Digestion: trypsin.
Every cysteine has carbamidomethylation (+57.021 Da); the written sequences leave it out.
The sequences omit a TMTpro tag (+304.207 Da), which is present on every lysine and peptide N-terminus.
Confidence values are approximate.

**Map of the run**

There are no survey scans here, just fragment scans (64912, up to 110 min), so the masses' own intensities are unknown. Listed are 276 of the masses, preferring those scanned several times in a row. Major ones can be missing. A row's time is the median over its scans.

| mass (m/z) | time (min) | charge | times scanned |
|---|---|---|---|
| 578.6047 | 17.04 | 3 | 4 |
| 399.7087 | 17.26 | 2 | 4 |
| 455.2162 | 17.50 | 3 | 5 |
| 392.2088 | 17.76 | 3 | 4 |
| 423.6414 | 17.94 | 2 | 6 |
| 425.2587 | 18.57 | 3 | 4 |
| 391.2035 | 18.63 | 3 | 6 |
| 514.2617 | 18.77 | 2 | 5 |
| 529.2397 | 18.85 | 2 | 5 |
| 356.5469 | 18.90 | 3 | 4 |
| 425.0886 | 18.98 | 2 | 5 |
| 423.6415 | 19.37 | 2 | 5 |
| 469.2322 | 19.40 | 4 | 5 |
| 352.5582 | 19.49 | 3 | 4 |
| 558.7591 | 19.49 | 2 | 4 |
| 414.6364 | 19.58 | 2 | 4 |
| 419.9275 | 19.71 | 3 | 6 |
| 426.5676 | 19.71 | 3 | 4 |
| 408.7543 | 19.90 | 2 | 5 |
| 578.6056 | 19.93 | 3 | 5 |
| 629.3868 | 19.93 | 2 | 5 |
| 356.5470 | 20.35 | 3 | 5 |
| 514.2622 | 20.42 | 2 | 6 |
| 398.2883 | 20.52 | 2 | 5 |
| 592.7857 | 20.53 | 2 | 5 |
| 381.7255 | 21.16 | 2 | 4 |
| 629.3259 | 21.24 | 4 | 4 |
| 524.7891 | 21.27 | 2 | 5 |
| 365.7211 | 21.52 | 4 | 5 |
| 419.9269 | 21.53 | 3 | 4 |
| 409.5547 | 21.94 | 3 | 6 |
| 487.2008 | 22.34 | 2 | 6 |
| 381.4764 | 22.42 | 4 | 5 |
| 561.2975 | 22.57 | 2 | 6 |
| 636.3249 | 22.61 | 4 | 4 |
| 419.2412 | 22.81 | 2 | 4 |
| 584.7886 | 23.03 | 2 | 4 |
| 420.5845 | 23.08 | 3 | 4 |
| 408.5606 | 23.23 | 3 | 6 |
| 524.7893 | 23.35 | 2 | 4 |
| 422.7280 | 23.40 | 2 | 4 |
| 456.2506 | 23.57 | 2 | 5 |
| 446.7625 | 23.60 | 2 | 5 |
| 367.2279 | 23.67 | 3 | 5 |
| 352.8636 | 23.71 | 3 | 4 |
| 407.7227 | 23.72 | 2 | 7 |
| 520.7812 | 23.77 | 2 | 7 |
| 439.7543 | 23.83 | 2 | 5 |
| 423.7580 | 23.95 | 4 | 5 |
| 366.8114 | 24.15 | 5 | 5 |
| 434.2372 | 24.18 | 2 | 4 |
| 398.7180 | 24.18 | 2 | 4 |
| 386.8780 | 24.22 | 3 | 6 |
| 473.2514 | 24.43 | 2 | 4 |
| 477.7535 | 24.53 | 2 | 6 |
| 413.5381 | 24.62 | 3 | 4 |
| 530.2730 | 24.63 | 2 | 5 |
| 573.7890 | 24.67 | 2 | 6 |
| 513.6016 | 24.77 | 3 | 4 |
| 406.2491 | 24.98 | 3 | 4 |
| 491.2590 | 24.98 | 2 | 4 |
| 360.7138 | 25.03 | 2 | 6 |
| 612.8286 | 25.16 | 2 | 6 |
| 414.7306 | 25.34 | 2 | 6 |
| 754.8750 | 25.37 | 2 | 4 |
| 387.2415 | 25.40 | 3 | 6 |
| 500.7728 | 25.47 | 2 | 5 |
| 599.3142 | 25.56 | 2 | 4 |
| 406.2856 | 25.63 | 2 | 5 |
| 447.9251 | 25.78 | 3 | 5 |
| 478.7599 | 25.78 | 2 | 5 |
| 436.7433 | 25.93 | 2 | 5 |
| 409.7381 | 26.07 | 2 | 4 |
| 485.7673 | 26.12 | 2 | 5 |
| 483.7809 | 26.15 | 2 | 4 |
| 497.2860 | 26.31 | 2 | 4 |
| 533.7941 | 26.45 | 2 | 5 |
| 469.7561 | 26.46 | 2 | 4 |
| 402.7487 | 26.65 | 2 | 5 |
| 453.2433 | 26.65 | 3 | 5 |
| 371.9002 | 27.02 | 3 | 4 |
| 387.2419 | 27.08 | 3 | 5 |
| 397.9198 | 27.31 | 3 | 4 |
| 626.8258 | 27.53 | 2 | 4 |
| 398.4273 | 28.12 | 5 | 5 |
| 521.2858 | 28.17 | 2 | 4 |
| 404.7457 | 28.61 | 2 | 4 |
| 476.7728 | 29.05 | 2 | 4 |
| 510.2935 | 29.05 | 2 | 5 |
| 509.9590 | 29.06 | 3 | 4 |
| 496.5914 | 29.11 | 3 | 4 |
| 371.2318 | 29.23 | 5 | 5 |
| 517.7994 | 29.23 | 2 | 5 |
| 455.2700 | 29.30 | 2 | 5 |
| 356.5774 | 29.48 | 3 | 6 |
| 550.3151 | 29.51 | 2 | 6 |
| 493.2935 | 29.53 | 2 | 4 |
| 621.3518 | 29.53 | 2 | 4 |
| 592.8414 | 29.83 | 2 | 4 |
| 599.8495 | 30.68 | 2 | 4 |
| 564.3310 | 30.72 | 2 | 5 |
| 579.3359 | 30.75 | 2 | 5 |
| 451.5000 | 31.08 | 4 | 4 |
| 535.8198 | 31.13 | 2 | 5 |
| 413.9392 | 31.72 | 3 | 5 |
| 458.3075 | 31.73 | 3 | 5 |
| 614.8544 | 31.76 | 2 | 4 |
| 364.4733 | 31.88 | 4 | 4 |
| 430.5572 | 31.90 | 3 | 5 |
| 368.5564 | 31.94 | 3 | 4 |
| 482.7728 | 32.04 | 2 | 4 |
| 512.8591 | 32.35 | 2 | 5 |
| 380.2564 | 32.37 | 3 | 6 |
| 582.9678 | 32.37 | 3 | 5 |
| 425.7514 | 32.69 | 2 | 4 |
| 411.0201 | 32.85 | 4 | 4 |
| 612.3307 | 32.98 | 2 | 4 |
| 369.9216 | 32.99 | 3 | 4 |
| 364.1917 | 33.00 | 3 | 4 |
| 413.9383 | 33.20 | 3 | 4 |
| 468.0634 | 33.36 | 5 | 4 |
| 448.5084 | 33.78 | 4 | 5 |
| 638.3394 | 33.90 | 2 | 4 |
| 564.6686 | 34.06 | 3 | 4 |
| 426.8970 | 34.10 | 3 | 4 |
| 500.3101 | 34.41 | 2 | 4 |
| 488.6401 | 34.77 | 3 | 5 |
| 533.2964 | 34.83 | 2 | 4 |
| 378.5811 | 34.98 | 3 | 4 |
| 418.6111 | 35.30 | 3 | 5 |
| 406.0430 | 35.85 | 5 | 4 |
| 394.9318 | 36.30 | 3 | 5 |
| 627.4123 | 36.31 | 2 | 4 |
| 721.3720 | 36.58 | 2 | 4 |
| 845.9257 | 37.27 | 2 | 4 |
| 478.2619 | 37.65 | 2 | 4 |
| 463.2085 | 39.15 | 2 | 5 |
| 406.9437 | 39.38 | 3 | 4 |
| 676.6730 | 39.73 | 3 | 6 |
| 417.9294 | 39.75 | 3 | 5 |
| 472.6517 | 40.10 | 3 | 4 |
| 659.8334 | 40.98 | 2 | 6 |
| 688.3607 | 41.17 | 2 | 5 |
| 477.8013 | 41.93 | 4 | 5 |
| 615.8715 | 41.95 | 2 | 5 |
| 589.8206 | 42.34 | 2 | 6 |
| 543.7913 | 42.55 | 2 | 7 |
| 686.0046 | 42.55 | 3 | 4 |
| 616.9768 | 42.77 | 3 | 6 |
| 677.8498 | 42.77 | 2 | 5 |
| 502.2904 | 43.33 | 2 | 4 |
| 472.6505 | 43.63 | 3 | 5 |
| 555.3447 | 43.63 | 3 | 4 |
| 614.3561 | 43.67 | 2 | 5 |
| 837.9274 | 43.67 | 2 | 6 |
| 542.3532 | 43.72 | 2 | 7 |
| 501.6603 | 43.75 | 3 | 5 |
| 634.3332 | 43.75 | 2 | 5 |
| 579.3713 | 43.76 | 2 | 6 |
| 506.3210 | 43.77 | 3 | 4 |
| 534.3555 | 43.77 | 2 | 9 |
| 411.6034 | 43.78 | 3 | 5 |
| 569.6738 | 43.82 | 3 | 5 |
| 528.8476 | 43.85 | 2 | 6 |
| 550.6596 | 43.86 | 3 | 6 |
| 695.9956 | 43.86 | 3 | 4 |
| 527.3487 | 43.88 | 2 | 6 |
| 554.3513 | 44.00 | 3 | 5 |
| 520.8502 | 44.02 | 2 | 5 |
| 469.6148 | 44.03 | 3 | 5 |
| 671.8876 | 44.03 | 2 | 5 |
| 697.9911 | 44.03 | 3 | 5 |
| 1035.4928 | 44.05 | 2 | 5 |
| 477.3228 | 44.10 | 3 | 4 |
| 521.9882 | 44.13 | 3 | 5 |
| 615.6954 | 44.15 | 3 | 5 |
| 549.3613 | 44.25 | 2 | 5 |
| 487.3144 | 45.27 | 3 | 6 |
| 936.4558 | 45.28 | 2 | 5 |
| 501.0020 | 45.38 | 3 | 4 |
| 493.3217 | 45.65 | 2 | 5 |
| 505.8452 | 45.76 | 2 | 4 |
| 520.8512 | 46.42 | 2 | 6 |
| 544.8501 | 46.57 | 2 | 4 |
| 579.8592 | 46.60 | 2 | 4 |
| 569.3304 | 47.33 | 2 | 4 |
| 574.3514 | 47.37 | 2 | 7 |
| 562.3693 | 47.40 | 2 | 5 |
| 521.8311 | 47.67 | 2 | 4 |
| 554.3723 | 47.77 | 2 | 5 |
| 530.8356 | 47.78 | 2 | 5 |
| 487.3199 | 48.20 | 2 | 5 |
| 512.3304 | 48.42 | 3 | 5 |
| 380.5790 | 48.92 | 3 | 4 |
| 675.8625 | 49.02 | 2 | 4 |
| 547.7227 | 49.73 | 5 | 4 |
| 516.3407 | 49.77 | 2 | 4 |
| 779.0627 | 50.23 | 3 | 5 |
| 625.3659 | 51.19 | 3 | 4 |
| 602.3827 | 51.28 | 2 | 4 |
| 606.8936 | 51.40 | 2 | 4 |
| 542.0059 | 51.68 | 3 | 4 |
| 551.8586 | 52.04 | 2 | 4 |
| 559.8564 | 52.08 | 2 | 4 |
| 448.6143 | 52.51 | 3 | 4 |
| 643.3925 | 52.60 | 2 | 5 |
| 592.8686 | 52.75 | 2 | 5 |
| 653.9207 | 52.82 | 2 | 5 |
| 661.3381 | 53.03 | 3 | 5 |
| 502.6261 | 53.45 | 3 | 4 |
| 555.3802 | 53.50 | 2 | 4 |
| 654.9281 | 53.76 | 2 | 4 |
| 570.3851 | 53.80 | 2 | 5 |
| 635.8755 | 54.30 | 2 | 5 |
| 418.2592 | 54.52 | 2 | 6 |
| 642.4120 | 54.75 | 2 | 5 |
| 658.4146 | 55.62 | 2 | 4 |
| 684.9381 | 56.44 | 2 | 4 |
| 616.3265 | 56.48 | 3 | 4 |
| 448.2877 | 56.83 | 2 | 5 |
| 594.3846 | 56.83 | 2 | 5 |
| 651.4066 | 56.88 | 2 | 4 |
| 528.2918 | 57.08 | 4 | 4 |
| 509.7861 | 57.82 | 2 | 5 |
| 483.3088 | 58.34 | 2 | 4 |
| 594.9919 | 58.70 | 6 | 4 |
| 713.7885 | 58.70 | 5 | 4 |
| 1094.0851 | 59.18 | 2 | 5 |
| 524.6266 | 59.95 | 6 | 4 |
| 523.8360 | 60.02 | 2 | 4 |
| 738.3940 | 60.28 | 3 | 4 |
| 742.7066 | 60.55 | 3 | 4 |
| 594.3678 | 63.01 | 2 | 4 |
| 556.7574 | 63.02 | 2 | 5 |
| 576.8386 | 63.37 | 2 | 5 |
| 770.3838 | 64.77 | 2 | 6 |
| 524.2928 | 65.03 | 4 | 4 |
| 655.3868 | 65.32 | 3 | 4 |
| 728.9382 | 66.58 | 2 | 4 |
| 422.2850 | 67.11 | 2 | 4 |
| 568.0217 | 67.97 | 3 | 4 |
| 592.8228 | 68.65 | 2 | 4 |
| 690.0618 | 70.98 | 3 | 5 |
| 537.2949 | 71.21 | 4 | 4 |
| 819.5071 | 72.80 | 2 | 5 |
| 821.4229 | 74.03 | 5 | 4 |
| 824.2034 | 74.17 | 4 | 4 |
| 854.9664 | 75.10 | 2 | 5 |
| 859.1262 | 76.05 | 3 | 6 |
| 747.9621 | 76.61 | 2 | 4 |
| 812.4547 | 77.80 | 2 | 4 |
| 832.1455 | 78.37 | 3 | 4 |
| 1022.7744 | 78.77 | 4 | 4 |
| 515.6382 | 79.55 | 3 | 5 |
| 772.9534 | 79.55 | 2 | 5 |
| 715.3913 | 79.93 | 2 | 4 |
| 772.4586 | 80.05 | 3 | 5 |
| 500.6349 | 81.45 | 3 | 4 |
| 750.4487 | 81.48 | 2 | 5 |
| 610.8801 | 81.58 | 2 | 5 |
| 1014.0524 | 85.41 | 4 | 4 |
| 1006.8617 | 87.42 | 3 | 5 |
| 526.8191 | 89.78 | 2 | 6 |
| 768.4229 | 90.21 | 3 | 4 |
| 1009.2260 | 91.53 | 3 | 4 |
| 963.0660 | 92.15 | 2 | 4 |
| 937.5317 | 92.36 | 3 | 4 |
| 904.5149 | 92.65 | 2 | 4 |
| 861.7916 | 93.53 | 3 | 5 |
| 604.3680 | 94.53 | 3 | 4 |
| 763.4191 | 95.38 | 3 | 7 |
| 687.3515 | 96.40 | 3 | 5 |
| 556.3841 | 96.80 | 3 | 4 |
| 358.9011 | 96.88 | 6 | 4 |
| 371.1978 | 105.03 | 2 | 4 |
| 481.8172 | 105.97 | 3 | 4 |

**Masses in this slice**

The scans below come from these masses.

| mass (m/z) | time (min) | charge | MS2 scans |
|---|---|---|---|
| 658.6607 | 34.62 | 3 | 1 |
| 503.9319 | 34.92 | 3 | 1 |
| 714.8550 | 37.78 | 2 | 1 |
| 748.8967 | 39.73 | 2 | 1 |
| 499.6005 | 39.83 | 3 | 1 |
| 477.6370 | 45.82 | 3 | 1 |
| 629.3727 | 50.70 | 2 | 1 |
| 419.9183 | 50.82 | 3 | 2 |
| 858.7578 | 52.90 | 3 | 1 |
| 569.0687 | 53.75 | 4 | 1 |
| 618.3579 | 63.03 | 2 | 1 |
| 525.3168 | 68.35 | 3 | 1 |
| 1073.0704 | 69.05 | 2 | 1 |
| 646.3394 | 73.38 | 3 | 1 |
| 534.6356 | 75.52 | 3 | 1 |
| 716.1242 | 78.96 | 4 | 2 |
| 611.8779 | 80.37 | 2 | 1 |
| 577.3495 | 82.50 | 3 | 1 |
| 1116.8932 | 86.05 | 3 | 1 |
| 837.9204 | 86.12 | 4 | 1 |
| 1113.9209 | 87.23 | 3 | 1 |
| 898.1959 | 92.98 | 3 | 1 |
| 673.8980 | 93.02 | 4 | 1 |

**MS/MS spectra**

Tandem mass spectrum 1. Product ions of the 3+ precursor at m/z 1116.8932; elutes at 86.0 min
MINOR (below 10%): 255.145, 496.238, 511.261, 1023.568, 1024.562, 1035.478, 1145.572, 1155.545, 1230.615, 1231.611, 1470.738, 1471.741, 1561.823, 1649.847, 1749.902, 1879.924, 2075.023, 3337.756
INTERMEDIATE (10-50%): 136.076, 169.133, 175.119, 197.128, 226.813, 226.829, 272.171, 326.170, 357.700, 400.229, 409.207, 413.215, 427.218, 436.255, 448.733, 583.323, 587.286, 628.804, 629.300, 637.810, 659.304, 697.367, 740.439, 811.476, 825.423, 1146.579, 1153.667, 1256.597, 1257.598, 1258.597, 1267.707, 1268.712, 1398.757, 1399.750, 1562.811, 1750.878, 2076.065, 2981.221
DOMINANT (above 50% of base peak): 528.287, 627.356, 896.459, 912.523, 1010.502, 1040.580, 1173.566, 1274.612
What each peak is:
175.119,y1 +R
272.171,y2 +P
400.229,y3 +Q
528.287,y4 +Q
627.356,y5 +V
740.439,y6 +L
811.476,y7 +A
912.523,y8 +T
1040.580,y9 +Q
1153.667,y10 +L
1267.707,y11 +N
1398.757,y12 +M
1561.823,y13 +Y
1749.902,y15 +TS
436.255,b1 +M
583.323,b2 +F
697.367,b3 +N
825.423,b4 +Q
896.459,b5 +A
1010.502,b6 +N
1173.566,b7 +Y
1274.612,b8 +T
1470.738,b10 +PV
255.145,y2-17
511.261,y4-17
1155.545,b7-18
1256.597,b8-18
1257.598,b8-17
1145.572,a7
169.133,int(PV-28)
197.128,int(PV)
326.170,int(PVE)
427.218,int(TPVE)
136.076,immonium Y
1146.579,a7 isotope
1258.597,b8-17 isotope
1268.712,y11 isotope
1399.750,y12 isotope
1471.741,b10 isotope
Peptide call: MFNQANYTPVETSYMNLQTALVQQPR
Assignment confidence: confident, 99%
Other contenders: none found

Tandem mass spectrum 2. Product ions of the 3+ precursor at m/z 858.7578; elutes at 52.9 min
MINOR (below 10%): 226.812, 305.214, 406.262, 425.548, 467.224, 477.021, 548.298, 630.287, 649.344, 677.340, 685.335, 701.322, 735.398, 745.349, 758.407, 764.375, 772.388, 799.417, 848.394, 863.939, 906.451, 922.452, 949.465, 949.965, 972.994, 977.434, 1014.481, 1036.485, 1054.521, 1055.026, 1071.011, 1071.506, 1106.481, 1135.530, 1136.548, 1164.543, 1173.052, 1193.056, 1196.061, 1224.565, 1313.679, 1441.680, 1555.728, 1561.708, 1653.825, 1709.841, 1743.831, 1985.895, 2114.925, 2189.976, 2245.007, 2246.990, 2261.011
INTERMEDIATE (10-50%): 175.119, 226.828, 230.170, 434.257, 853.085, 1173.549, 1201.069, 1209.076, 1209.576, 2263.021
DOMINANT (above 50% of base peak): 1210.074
What each peak is:
175.119,y1 +R
467.224,y3 +YE
630.287,y4 +Y
701.322,y5 +A
848.394,y6 +F
977.434,y7 +E
1106.481,y8 +E
1709.841,y12
949.465,y14(2+) +ST
1071.011,y16(2+) +NE
434.257,b1 +E
548.298,b2 +N
677.340,b3 +E
764.375,b4 +S
1036.485,b8
799.417,b10(2+) +KE
863.939,b11(2+) +E
972.994,b13(2+) +FA
1054.521,b14(2+) +Y
406.262,a1
649.344,a3
853.085,precursor-17(3+)
305.214,tag ion
949.965,y14(2+) isotope
1055.026,b14(2+) isotope
Peptide call: ENESTGGGKEEFAYYER
Assignment confidence: confident, 99%
Other contenders: none found

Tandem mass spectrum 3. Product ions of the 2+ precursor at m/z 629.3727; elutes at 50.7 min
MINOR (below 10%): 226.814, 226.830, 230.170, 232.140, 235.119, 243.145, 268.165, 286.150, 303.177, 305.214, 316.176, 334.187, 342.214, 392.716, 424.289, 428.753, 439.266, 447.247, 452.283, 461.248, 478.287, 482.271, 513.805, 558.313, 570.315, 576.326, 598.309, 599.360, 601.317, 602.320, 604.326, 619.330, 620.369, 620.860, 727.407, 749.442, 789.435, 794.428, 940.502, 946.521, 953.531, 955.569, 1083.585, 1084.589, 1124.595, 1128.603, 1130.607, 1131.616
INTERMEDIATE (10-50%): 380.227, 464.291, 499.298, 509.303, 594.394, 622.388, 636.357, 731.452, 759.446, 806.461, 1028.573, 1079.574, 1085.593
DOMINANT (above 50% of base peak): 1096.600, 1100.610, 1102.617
What each peak is:
232.140,y2 +GR
303.177,y3 +A
499.298,y5 +PV
636.357,y6 +H
749.442,y7 +I
806.461,y8 +G
452.283,b1 +F
509.303,b2 +G
622.388,b3 +I
759.446,b4 +H
380.227,b4(2+)
428.753,b5(2+) +P
955.569,b6 +V
478.287,b6(2+)
513.805,b7(2+) +A
286.150,y3-17
482.271,y5-17
619.330,y6-17
789.435,y8-17
424.289,a1
594.394,a3
731.452,a4
620.369,precursor-18(2+)
620.860,precursor-17(2+)
268.165,int(PVA)
334.187,int(HPV)
305.214,tag ion
Peptide call: FGIHPVAGR
Assignment confidence: confident, 99%
Other contenders: none found

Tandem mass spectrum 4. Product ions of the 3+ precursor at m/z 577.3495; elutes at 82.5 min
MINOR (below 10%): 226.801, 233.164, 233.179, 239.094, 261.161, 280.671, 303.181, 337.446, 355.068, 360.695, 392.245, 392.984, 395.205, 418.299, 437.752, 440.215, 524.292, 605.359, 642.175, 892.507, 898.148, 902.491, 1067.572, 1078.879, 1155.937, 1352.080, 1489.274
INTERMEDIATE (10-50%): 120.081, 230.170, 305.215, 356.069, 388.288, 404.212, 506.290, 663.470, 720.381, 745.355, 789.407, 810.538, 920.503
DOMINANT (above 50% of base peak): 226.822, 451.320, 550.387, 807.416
What each peak is:
451.320,y1 +K
550.387,y2 +V
663.470,y3 +L
810.538,y4 +F
392.245,b1 +S
506.290,b2 +N
605.359,b3 +V
720.381,b4 +D
807.416,b5 +S
920.503,b6 +L
1067.572,b7 +F
789.407,b5-18
902.491,b6-18
892.507,a6
233.164,int(LF-28)
261.161,int(LF)
120.081,immonium F
305.215,tag ion
Peptide call: SNVDSLFLVK
Assignment confidence: confident, 99%
Other contenders: none found

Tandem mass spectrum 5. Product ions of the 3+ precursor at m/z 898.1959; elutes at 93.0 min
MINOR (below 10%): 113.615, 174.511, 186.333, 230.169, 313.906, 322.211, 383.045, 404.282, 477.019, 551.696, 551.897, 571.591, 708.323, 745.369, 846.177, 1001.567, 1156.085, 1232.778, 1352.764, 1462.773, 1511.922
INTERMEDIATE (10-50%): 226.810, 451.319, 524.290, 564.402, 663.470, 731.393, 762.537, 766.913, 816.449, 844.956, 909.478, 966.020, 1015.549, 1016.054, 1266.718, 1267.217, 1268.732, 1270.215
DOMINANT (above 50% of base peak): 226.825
What each peak is:
451.319,y1 +K
564.402,y2 +L
663.470,y3 +V
762.537,y4 +V
404.282,b1 +V
524.290,b7(2+)
731.393,b11(2+)
766.913,b12(2+) +A
816.449,b13(2+) +V
844.956,b14(2+) +G
909.478,b15(2+) +E
966.020,b16(2+) +L
1015.549,b17(2+) +V
1016.054,b17(2+) isotope
Peptide call: VDTGRVDSVLDAVGELVVLK
Assignment confidence: confident, 99%
Other contenders: none found

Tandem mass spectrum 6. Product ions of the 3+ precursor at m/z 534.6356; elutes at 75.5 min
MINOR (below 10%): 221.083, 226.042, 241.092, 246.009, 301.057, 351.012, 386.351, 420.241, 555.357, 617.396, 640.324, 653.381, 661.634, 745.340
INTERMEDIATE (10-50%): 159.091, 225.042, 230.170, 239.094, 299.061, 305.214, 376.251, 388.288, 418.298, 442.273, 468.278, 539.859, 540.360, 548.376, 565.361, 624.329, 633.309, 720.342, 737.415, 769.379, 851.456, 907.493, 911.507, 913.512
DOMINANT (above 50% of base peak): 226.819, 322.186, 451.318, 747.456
What each peak is:
451.318,y1 +K
565.361,y2 +N
420.241,b1 +D
624.329,b3 +FG
737.415,b4 +L
851.456,b5 +N
159.091,immonium W
305.214,tag ion
Peptide call: DFGLNWNK
Assignment confidence: confident, 99%
Other contenders: none found

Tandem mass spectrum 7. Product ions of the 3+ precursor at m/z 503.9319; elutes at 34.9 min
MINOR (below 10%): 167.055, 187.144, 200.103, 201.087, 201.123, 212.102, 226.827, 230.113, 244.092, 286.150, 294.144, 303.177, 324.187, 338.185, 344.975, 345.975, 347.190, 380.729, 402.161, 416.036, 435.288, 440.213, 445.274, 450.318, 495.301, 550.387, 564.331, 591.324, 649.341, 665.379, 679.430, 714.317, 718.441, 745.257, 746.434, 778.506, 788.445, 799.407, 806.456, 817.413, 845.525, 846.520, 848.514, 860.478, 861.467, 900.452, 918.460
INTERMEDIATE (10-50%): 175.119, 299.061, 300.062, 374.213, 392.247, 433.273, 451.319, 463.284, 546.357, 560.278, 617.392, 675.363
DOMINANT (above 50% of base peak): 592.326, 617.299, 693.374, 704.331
What each peak is:
175.119,y1 +R
303.177,y2 +Q
374.213,y3 +A
560.278,y5 +GE
617.299,y6 +G
704.331,y7 +S
817.413,y8 +L
918.460,y9 +T
392.247,b1 +S
463.284,b2 +A
592.326,b3 +E
693.374,b4 +T
806.456,b5 +L
286.150,y2-17
799.407,y8-18
900.452,y9-18
445.274,b2-18
675.363,b4-18
788.445,b5-18
435.288,a2
564.331,a3
665.379,a4
200.103,int(AQ)
201.087,int(AE)
201.123,int(LS)
244.092,int(GGE)
Peptide call: SAETLSGGEAQR
Assignment confidence: confident, 99%
Other contenders: none found

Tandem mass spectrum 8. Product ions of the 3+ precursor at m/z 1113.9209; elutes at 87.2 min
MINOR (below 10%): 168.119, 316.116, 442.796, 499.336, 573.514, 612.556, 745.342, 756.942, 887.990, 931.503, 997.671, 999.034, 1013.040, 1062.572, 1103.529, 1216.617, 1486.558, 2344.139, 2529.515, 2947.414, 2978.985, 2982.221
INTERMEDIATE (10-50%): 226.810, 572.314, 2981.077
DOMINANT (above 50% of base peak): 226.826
What each peak is:
572.314,y5
1103.529,y10
1216.617,y11 +I
442.796,b2(2+) +FK
997.671,b3 +I
499.336,b3(2+)
756.942,b8(2+)
887.990,b10(2+) +FD
931.503,b11(2+) +S
1013.040,b12(2+) +Y
1062.572,b13(2+) +V
Peptide call: FKIPMEASFDSYVITESVDPAQTR
Assignment confidence: fairly confident, 90%
Other contenders: none found

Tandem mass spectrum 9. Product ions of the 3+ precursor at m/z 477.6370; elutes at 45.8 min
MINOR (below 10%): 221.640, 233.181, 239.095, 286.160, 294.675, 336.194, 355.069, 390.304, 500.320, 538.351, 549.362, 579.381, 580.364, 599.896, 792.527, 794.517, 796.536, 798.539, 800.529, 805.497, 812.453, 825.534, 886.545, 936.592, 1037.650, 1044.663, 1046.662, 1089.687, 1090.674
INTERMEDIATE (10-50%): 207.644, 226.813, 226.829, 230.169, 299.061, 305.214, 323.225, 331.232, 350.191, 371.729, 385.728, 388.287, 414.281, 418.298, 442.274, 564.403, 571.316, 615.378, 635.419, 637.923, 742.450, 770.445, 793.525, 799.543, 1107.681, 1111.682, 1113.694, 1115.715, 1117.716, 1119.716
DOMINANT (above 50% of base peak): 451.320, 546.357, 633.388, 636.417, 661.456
What each peak is:
451.320,y1 +K
564.403,y2 +L
661.456,y3 +P
331.232,y3(2+)
418.298,b1 +L
546.357,b2 +Q
633.388,b3 +S
770.445,b4 +H
385.728,b4(2+)
615.378,b3-18
390.304,a1
742.450,a4
305.214,tag ion
Peptide call: LQSHPLK
Assignment confidence: confident, 99%
Other contenders: none found

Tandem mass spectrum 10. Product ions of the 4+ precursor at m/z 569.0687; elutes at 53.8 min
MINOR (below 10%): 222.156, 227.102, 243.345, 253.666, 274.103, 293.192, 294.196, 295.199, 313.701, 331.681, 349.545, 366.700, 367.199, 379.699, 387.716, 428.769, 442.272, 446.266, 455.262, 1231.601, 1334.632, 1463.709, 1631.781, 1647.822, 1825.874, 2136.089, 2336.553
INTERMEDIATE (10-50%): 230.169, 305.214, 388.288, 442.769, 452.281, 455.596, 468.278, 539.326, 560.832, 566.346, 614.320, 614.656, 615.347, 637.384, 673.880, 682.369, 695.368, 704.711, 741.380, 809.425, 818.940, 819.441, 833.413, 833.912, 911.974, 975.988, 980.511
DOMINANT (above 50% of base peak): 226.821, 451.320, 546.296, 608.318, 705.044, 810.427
What each peak is:
451.320,y1 +K
566.346,y2 +D
637.384,y3 +A
809.425,y5 +GD
695.368,y10(2+)
452.281,b1 +F
615.347,b2 +Y
442.769,b4(2+) +LR
455.262,b8(3+)
818.940,b11(2+) +TGD
546.296,b11(3+)
911.974,b13(2+) +AD
608.318,b13(3+)
560.832,b6-17(2+)
673.880,b8-17(2+)
810.427,b11-17(2+)
227.102,int(PE)
274.103,int(TGD)
305.214,tag ion
455.596,b8(3+) isotope
819.441,b11(2+) isotope
Peptide call: FYLRPRPETGDADK
Assignment confidence: fairly confident, 95%
Other contenders: none found

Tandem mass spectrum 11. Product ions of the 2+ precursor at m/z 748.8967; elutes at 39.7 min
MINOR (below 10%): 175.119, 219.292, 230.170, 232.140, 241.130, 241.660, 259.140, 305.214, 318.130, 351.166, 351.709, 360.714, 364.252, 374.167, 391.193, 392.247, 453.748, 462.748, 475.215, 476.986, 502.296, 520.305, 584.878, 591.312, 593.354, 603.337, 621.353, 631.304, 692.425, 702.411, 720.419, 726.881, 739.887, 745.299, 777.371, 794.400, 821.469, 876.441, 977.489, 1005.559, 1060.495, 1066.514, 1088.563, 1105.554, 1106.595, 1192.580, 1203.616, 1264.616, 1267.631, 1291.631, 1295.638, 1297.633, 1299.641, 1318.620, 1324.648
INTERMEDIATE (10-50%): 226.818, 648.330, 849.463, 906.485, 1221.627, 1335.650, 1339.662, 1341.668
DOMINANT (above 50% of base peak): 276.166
What each peak is:
175.119,y1 +R
276.166,y2 +T
391.193,y3 +D
591.312,y5 +VT
648.330,y6 +G
777.371,y7 +E
876.441,y8 +V
977.489,y9 +T
1105.554,y10 +Q
392.247,b1 +S
520.305,b2 +Q
621.353,b3 +T
720.419,b4 +V
849.463,b5 +E
906.485,b6 +G
1005.559,b7 +V
1106.595,b8 +T
1221.627,b9 +D
259.140,y2-17
374.167,y3-17
475.215,y4-17
631.304,y6-17
502.296,b2-18
603.337,b3-18
702.411,b4-18
1203.616,b9-18
364.252,a1
593.354,a3
692.425,a4
821.469,a5
739.887,precursor-18(2+)
318.130,int(TDT)
305.214,tag ion
Peptide call: SQTVEGVTDTR
Assignment confidence: confident, 99%
Other contenders: none found

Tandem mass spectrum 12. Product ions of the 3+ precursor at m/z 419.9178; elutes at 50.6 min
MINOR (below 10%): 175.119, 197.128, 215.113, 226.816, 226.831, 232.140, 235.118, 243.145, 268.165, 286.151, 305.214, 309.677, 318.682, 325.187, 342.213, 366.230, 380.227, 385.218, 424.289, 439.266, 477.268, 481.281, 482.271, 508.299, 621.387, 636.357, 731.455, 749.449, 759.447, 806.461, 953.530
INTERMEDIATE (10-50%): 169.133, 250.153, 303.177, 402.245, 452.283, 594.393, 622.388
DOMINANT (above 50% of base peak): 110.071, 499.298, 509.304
Same neutral mass as scan 3, in a different charge state and at about the same time. The peaks in common include that scan's b3, b4, b4(2+), y2, y3, y5, y6 and y8.
What each peak is:
175.119,y1 +R
232.140,y2 +G
303.177,y3 +A
402.245,y4 +V
499.298,y5 +P
250.153,y5(2+)
636.357,y6 +H
318.682,y6(2+)
806.461,y8 +GI
452.283,b1 +F
509.304,b2 +G
622.388,b3 +I
759.447,b4 +H
380.227,b4(2+)
215.113,y2-17
286.151,y3-17
385.218,y4-17
482.271,y5-17
424.289,a1
594.393,a3
731.455,a4
169.133,int(PV-28)
197.128,int(PV)
235.118,int(HP)
268.165,int(PVA)
325.187,int(PVAG)
110.071,immonium H
305.214,tag ion
Peptide call: FGIHPVAGR
Assignment confidence: confident, 99%
Other contenders: none found

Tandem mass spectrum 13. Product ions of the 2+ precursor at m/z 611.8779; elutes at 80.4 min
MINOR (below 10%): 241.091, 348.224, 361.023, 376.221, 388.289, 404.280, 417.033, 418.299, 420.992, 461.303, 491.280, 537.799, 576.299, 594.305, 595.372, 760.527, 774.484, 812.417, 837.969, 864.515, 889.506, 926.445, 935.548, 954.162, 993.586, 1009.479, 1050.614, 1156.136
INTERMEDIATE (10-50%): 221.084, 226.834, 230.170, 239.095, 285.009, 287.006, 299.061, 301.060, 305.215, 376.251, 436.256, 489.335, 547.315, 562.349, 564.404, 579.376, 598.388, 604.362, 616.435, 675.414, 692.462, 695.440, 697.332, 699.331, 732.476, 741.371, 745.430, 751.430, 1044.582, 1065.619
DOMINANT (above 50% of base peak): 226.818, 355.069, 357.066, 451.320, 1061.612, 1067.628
What each peak is:
732.476,y6
491.280,b2 +GE
604.362,b3 +I
751.430,b4 +F
864.515,b5 +L
935.548,b6 +A
305.215,tag ion
Peptide call: GEIFLALR
Assignment confidence: fairly confident, 90%
Other contenders: none found
Likely interfering peptide: AIWVDQGPVLK [z=3] - y1 451.320, b2 489.335, y2 564.404, b3 675.414, y4 760.527, b4 774.484, b5 889.506

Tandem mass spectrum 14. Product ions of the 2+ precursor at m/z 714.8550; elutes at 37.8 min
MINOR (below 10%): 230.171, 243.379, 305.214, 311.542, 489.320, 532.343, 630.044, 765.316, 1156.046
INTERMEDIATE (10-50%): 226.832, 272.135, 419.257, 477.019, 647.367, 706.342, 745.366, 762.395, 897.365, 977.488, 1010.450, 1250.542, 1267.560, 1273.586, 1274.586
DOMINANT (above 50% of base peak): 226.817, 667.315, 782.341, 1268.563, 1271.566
What each peak is:
667.315,y5
782.341,y6 +D
897.365,y7 +N(+0.98)
1010.450,y8 +L
419.257,b1 +N
532.343,b2 +L
647.367,b3 +N(+0.98)
762.395,b4 +D
977.488,b6 +TN
272.135,y2-17
765.316,y6-17
745.366,b4-17
706.342,precursor-17(2+)
305.214,tag ion
Peptide call: NLN(+0.98)DTNYNR
Assignment confidence: confident, 99%
Other contenders: none found

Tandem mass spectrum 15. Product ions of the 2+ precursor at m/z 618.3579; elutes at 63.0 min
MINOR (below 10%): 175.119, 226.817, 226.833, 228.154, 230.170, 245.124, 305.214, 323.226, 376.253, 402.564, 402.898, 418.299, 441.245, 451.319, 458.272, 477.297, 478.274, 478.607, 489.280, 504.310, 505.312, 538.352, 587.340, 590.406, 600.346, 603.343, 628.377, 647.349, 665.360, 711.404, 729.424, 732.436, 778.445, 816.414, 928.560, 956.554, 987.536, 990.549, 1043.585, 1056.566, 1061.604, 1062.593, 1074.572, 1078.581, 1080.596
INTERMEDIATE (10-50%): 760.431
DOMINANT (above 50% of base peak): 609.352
What each peak is:
175.119,y1 +R
458.272,y4 +PVS
628.377,y6 +GI
729.424,y7 +T
665.360,b3 +W(+15.99)TG
778.445,b4 +I
245.124,y2-17
441.245,y4-17
647.349,b3-18
760.431,b4-18
956.554,b6-18
1043.585,b7-18
609.352,precursor-18(2+)
305.214,tag ion
Peptide call: W(+15.99)TGIPVSR
Assignment confidence: fairly confident, 90%
Other contenders: none found

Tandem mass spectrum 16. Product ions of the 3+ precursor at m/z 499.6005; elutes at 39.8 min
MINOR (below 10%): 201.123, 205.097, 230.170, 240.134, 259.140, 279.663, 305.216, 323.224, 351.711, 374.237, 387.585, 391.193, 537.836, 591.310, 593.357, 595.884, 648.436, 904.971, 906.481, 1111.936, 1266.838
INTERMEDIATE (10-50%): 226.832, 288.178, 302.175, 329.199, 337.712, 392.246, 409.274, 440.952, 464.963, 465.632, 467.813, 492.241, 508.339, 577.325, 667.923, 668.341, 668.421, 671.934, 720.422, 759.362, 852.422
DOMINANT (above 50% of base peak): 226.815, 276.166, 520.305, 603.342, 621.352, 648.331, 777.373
Same neutral mass as scan 11, in a different charge state and at about the same time. The peaks in common include that scan's b3, b4, b6, y2, y3, y5, y6 and y7.
What each peak is:
276.166,y2 +TR
391.193,y3 +D
492.241,y4 +T
591.310,y5 +V
648.331,y6 +G
777.373,y7 +E
392.246,b1 +S
520.305,b2 +Q
621.352,b3 +T
720.422,b4 +V
906.481,b6 +EG
259.140,y2-17
759.362,y7-18
603.342,b3-18
593.357,a3
201.123,int(TV)
305.216,tag ion
Peptide call: SQTVEGVTDTR
Assignment confidence: confident, 99%
Other contenders: none found

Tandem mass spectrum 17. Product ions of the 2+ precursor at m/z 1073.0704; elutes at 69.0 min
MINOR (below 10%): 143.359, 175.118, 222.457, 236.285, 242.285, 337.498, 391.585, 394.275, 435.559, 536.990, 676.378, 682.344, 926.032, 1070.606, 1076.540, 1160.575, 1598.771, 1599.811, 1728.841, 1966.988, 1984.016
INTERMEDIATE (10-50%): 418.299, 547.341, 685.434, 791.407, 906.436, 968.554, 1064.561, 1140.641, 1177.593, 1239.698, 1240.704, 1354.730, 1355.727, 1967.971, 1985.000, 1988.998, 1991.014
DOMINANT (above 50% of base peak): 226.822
What each peak is:
175.118,y1 +R
685.434,y6
968.554,y9 +PGE
1140.641,y11 +AT
1239.698,y12 +V
1354.730,y13 +D
1598.771,y15 +ED
418.299,b1 +L
547.341,b2 +E
676.378,b3 +E
791.407,b4 +D
906.436,b5 +D
1076.540,b7 +VA
1177.593,b8 +T
1064.561,precursor-17(2+)
1355.727,y13 isotope
Peptide call: LEEDDVATPGEGQVLLR
Assignment confidence: confident, 99%
Other contenders: none found

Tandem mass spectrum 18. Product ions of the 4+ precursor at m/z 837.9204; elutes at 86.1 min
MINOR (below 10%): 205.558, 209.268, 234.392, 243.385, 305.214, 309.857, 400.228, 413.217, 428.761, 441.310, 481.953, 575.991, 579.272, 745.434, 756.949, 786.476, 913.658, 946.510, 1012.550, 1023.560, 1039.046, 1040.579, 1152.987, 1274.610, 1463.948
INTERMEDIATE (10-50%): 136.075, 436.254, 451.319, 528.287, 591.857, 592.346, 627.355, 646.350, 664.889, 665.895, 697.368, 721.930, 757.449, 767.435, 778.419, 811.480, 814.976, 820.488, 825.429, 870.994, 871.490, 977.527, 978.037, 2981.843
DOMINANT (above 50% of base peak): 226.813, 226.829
Same neutral mass as scan 1, at another charge and at about the same time. Recurring here: that scan's b3, b4, b8, y3, y4, y5, y7 and y9.
What each peak is:
400.228,y3 +QPR
528.287,y4 +Q
627.355,y5 +V
811.480,y7 +AL
1040.579,y9 +QT
436.254,b1 +M
697.368,b3 +FN
825.429,b4 +Q
1274.610,b8
1023.560,y9-17
136.075,immonium Y
305.214,tag ion
Peptide call: MFNQANYTPVETSYMNLQTALVQQPR
Assignment confidence: fairly confident, 90%
Other contenders: none found

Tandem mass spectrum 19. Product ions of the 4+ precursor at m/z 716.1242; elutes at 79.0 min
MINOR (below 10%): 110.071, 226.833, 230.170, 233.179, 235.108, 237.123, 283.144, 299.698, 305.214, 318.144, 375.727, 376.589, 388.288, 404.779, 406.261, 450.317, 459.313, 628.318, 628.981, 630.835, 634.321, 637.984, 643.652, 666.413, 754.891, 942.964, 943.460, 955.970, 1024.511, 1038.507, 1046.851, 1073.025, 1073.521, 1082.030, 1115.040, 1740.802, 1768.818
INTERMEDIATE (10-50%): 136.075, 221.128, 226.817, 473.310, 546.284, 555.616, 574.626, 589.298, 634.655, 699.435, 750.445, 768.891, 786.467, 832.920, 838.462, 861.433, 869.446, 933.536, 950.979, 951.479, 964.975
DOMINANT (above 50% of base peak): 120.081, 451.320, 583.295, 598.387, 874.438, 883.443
What each peak is:
451.320,y1 +K
598.387,y2 +F
299.698,y2(2+)
699.435,y3 +T
786.467,y4 +S
933.536,y5 +F
406.261,b1 +T
666.413,b3 +LF
838.462,b5 +GD
630.835,b8(2+) +HER
768.891,b10(2+) +FE
832.920,b11(2+) +Q
555.616,b11(3+)
883.443,b12(2+) +T
589.298,b12(3+)
964.975,b13(2+) +Y
643.652,b13(3+)
1038.507,b14(2+) +F
1082.030,b15(2+) +S
874.438,b12-18(2+)
955.970,b13-18(2+)
1073.025,b15-18(2+)
1073.521,b15-17(2+)
235.108,int(FS)
110.071,immonium H
120.081,immonium F
136.075,immonium Y
305.214,tag ion
Peptide call: TLFGDHERFEQTYFSTFK
Assignment confidence: confident, 99%
Other contenders: none found

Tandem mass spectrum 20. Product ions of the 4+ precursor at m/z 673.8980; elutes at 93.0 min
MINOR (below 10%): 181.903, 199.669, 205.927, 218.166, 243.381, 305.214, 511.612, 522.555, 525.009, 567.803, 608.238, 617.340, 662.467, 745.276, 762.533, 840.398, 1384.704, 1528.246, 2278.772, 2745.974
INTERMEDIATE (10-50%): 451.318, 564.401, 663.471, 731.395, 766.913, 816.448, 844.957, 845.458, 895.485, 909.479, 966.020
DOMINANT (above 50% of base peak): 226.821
Same neutral mass as scan 5, at another charge and at about the same time. The peaks in common include scan 5's b13(2+), b14(2+), b15(2+), b16(2+), y1, y2, y3 and y4.
What each peak is:
451.318,y1 +K
564.401,y2 +L
663.471,y3 +V
762.533,y4 +V
567.803,b8(2+)
617.340,b9(2+) +V
731.395,b11(2+) +LD
766.913,b12(2+) +A
816.448,b13(2+) +V
844.957,b14(2+) +G
909.479,b15(2+) +E
966.020,b16(2+) +L
305.214,tag ion
845.458,b14(2+) isotope
Peptide call: VDTGRVDSVLDAVGELVVLK
Assignment confidence: confident, 99%
Other contenders: none found

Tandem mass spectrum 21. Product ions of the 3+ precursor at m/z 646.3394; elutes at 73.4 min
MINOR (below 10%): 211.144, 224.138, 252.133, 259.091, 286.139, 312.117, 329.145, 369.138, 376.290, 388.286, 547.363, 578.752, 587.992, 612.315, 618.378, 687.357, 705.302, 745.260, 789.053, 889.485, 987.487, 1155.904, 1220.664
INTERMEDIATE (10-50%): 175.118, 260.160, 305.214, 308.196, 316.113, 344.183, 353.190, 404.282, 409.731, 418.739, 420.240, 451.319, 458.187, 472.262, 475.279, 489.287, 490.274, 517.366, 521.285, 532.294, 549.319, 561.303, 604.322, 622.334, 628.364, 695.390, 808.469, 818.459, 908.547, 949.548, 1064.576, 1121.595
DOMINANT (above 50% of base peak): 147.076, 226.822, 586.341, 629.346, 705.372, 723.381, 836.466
What each peak is:
147.076,y1 +Q
260.160,y2 +I
420.240,b1 +D
521.285,b2 +T
622.334,b3 +T
723.381,b4 +T
836.466,b5 +I
949.548,b6 +I
1064.576,b7 +D
1121.595,b8 +G
1220.664,b9 +V
604.322,b3-18
705.372,b4-18
818.459,b5-18
695.390,a4
808.469,a5
286.139,int(IDG)
316.113,int(GEE)
329.145,int(DGVG)
305.214,tag ion
Peptide call: DTTTIIDGVGEEAAIQ
Assignment confidence: confident, 99%
Other contenders: none found

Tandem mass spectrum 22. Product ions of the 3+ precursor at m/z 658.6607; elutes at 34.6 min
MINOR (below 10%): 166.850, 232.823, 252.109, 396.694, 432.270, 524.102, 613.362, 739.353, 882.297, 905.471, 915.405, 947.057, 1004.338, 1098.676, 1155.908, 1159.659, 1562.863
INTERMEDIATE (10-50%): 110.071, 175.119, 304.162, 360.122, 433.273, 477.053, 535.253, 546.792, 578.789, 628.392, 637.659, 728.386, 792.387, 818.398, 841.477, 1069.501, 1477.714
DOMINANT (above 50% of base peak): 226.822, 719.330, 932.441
What each peak is:
175.119,y1 +R
304.162,y2 +E
719.330,y6
818.398,y7 +V
932.441,y8 +N
1069.501,y9 +H
535.253,y9(2+)
433.273,b1 +Q
792.387,b4 +PM(+15.99)D
905.471,b5 +I
578.789,b7(2+) +HN
613.362,b3-64
728.386,b4-64
841.477,b5-64
252.109,int(HN)
360.122,int(PM(+15.99)D)
110.071,immonium H
Peptide call: QPM(+15.99)DIHNVGTQEER
Assignment confidence: confident, 99%
Other contenders: none found

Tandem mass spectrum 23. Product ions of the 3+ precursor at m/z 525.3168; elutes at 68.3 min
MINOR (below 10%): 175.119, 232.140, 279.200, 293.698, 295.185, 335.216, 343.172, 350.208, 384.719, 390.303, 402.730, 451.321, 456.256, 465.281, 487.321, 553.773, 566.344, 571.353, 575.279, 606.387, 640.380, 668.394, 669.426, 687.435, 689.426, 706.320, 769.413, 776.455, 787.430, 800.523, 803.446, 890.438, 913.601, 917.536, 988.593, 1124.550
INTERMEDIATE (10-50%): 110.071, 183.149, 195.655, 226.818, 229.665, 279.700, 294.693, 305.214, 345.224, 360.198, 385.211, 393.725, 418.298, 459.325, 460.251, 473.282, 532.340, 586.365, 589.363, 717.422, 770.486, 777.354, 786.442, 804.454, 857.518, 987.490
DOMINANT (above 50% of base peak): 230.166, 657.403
What each peak is:
175.119,y1 +R
232.140,y2 +G
360.198,y3 +Q
473.282,y4 +L
586.365,y5 +I
657.403,y6 +A
770.486,y7 +I
857.518,y8 +S
418.298,b1 +I
532.340,b2 +N
589.363,b3 +G
717.422,b4 +Q
804.454,b5 +S
917.536,b6 +I
343.172,y3-17
456.256,y4-17
640.380,y6-17
571.353,b3-18
786.442,b5-18
787.430,b5-17
390.303,a1
689.426,a4
776.455,a5
305.214,tag ion
Peptide call: INGQSIAILQGR
Assignment confidence: confident, 99%
Other contenders: none found

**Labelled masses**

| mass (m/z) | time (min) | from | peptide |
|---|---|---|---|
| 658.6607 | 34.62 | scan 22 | QPM(+15.99)DIHNVGTQEER |
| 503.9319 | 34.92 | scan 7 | SAETLSGGEAQR |
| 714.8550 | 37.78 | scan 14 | NLN(+0.98)DTNYNR |
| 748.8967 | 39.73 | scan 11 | SQTVEGVTDTR |
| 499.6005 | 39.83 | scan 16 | SQTVEGVTDTR |
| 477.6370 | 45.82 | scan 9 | LQSHPLK |
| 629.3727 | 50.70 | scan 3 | FGIHPVAGR |
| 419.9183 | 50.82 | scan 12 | FGIHPVAGR |
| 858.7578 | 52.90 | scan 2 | ENESTGGGKEEFAYYER |
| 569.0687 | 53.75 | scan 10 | FYLRPRPETGDADK |
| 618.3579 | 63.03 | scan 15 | W(+15.99)TGIPVSR |
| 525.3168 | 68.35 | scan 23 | INGQSIAILQGR |
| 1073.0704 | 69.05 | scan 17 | LEEDDVATPGEGQVLLR |
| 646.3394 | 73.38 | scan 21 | DTTTIIDGVGEEAAIQ |
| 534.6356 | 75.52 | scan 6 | DFGLNWNK |
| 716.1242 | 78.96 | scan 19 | TLFGDHERFEQTYFSTFK |
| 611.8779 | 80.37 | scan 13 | GEIFLALR |
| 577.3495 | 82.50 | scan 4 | SNVDSLFLVK |
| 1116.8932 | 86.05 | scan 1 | MFNQANYTPVETSYMNLQTALVQQPR |
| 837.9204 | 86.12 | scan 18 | MFNQANYTPVETSYMNLQTALVQQPR |
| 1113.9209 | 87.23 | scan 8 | FKIPMEASFDSYVITESVDPAQTR |
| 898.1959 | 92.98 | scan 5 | VDTGRVDSVLDAVGELVVLK |
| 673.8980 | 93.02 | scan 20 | VDTGRVDSVLDAVGELVVLK |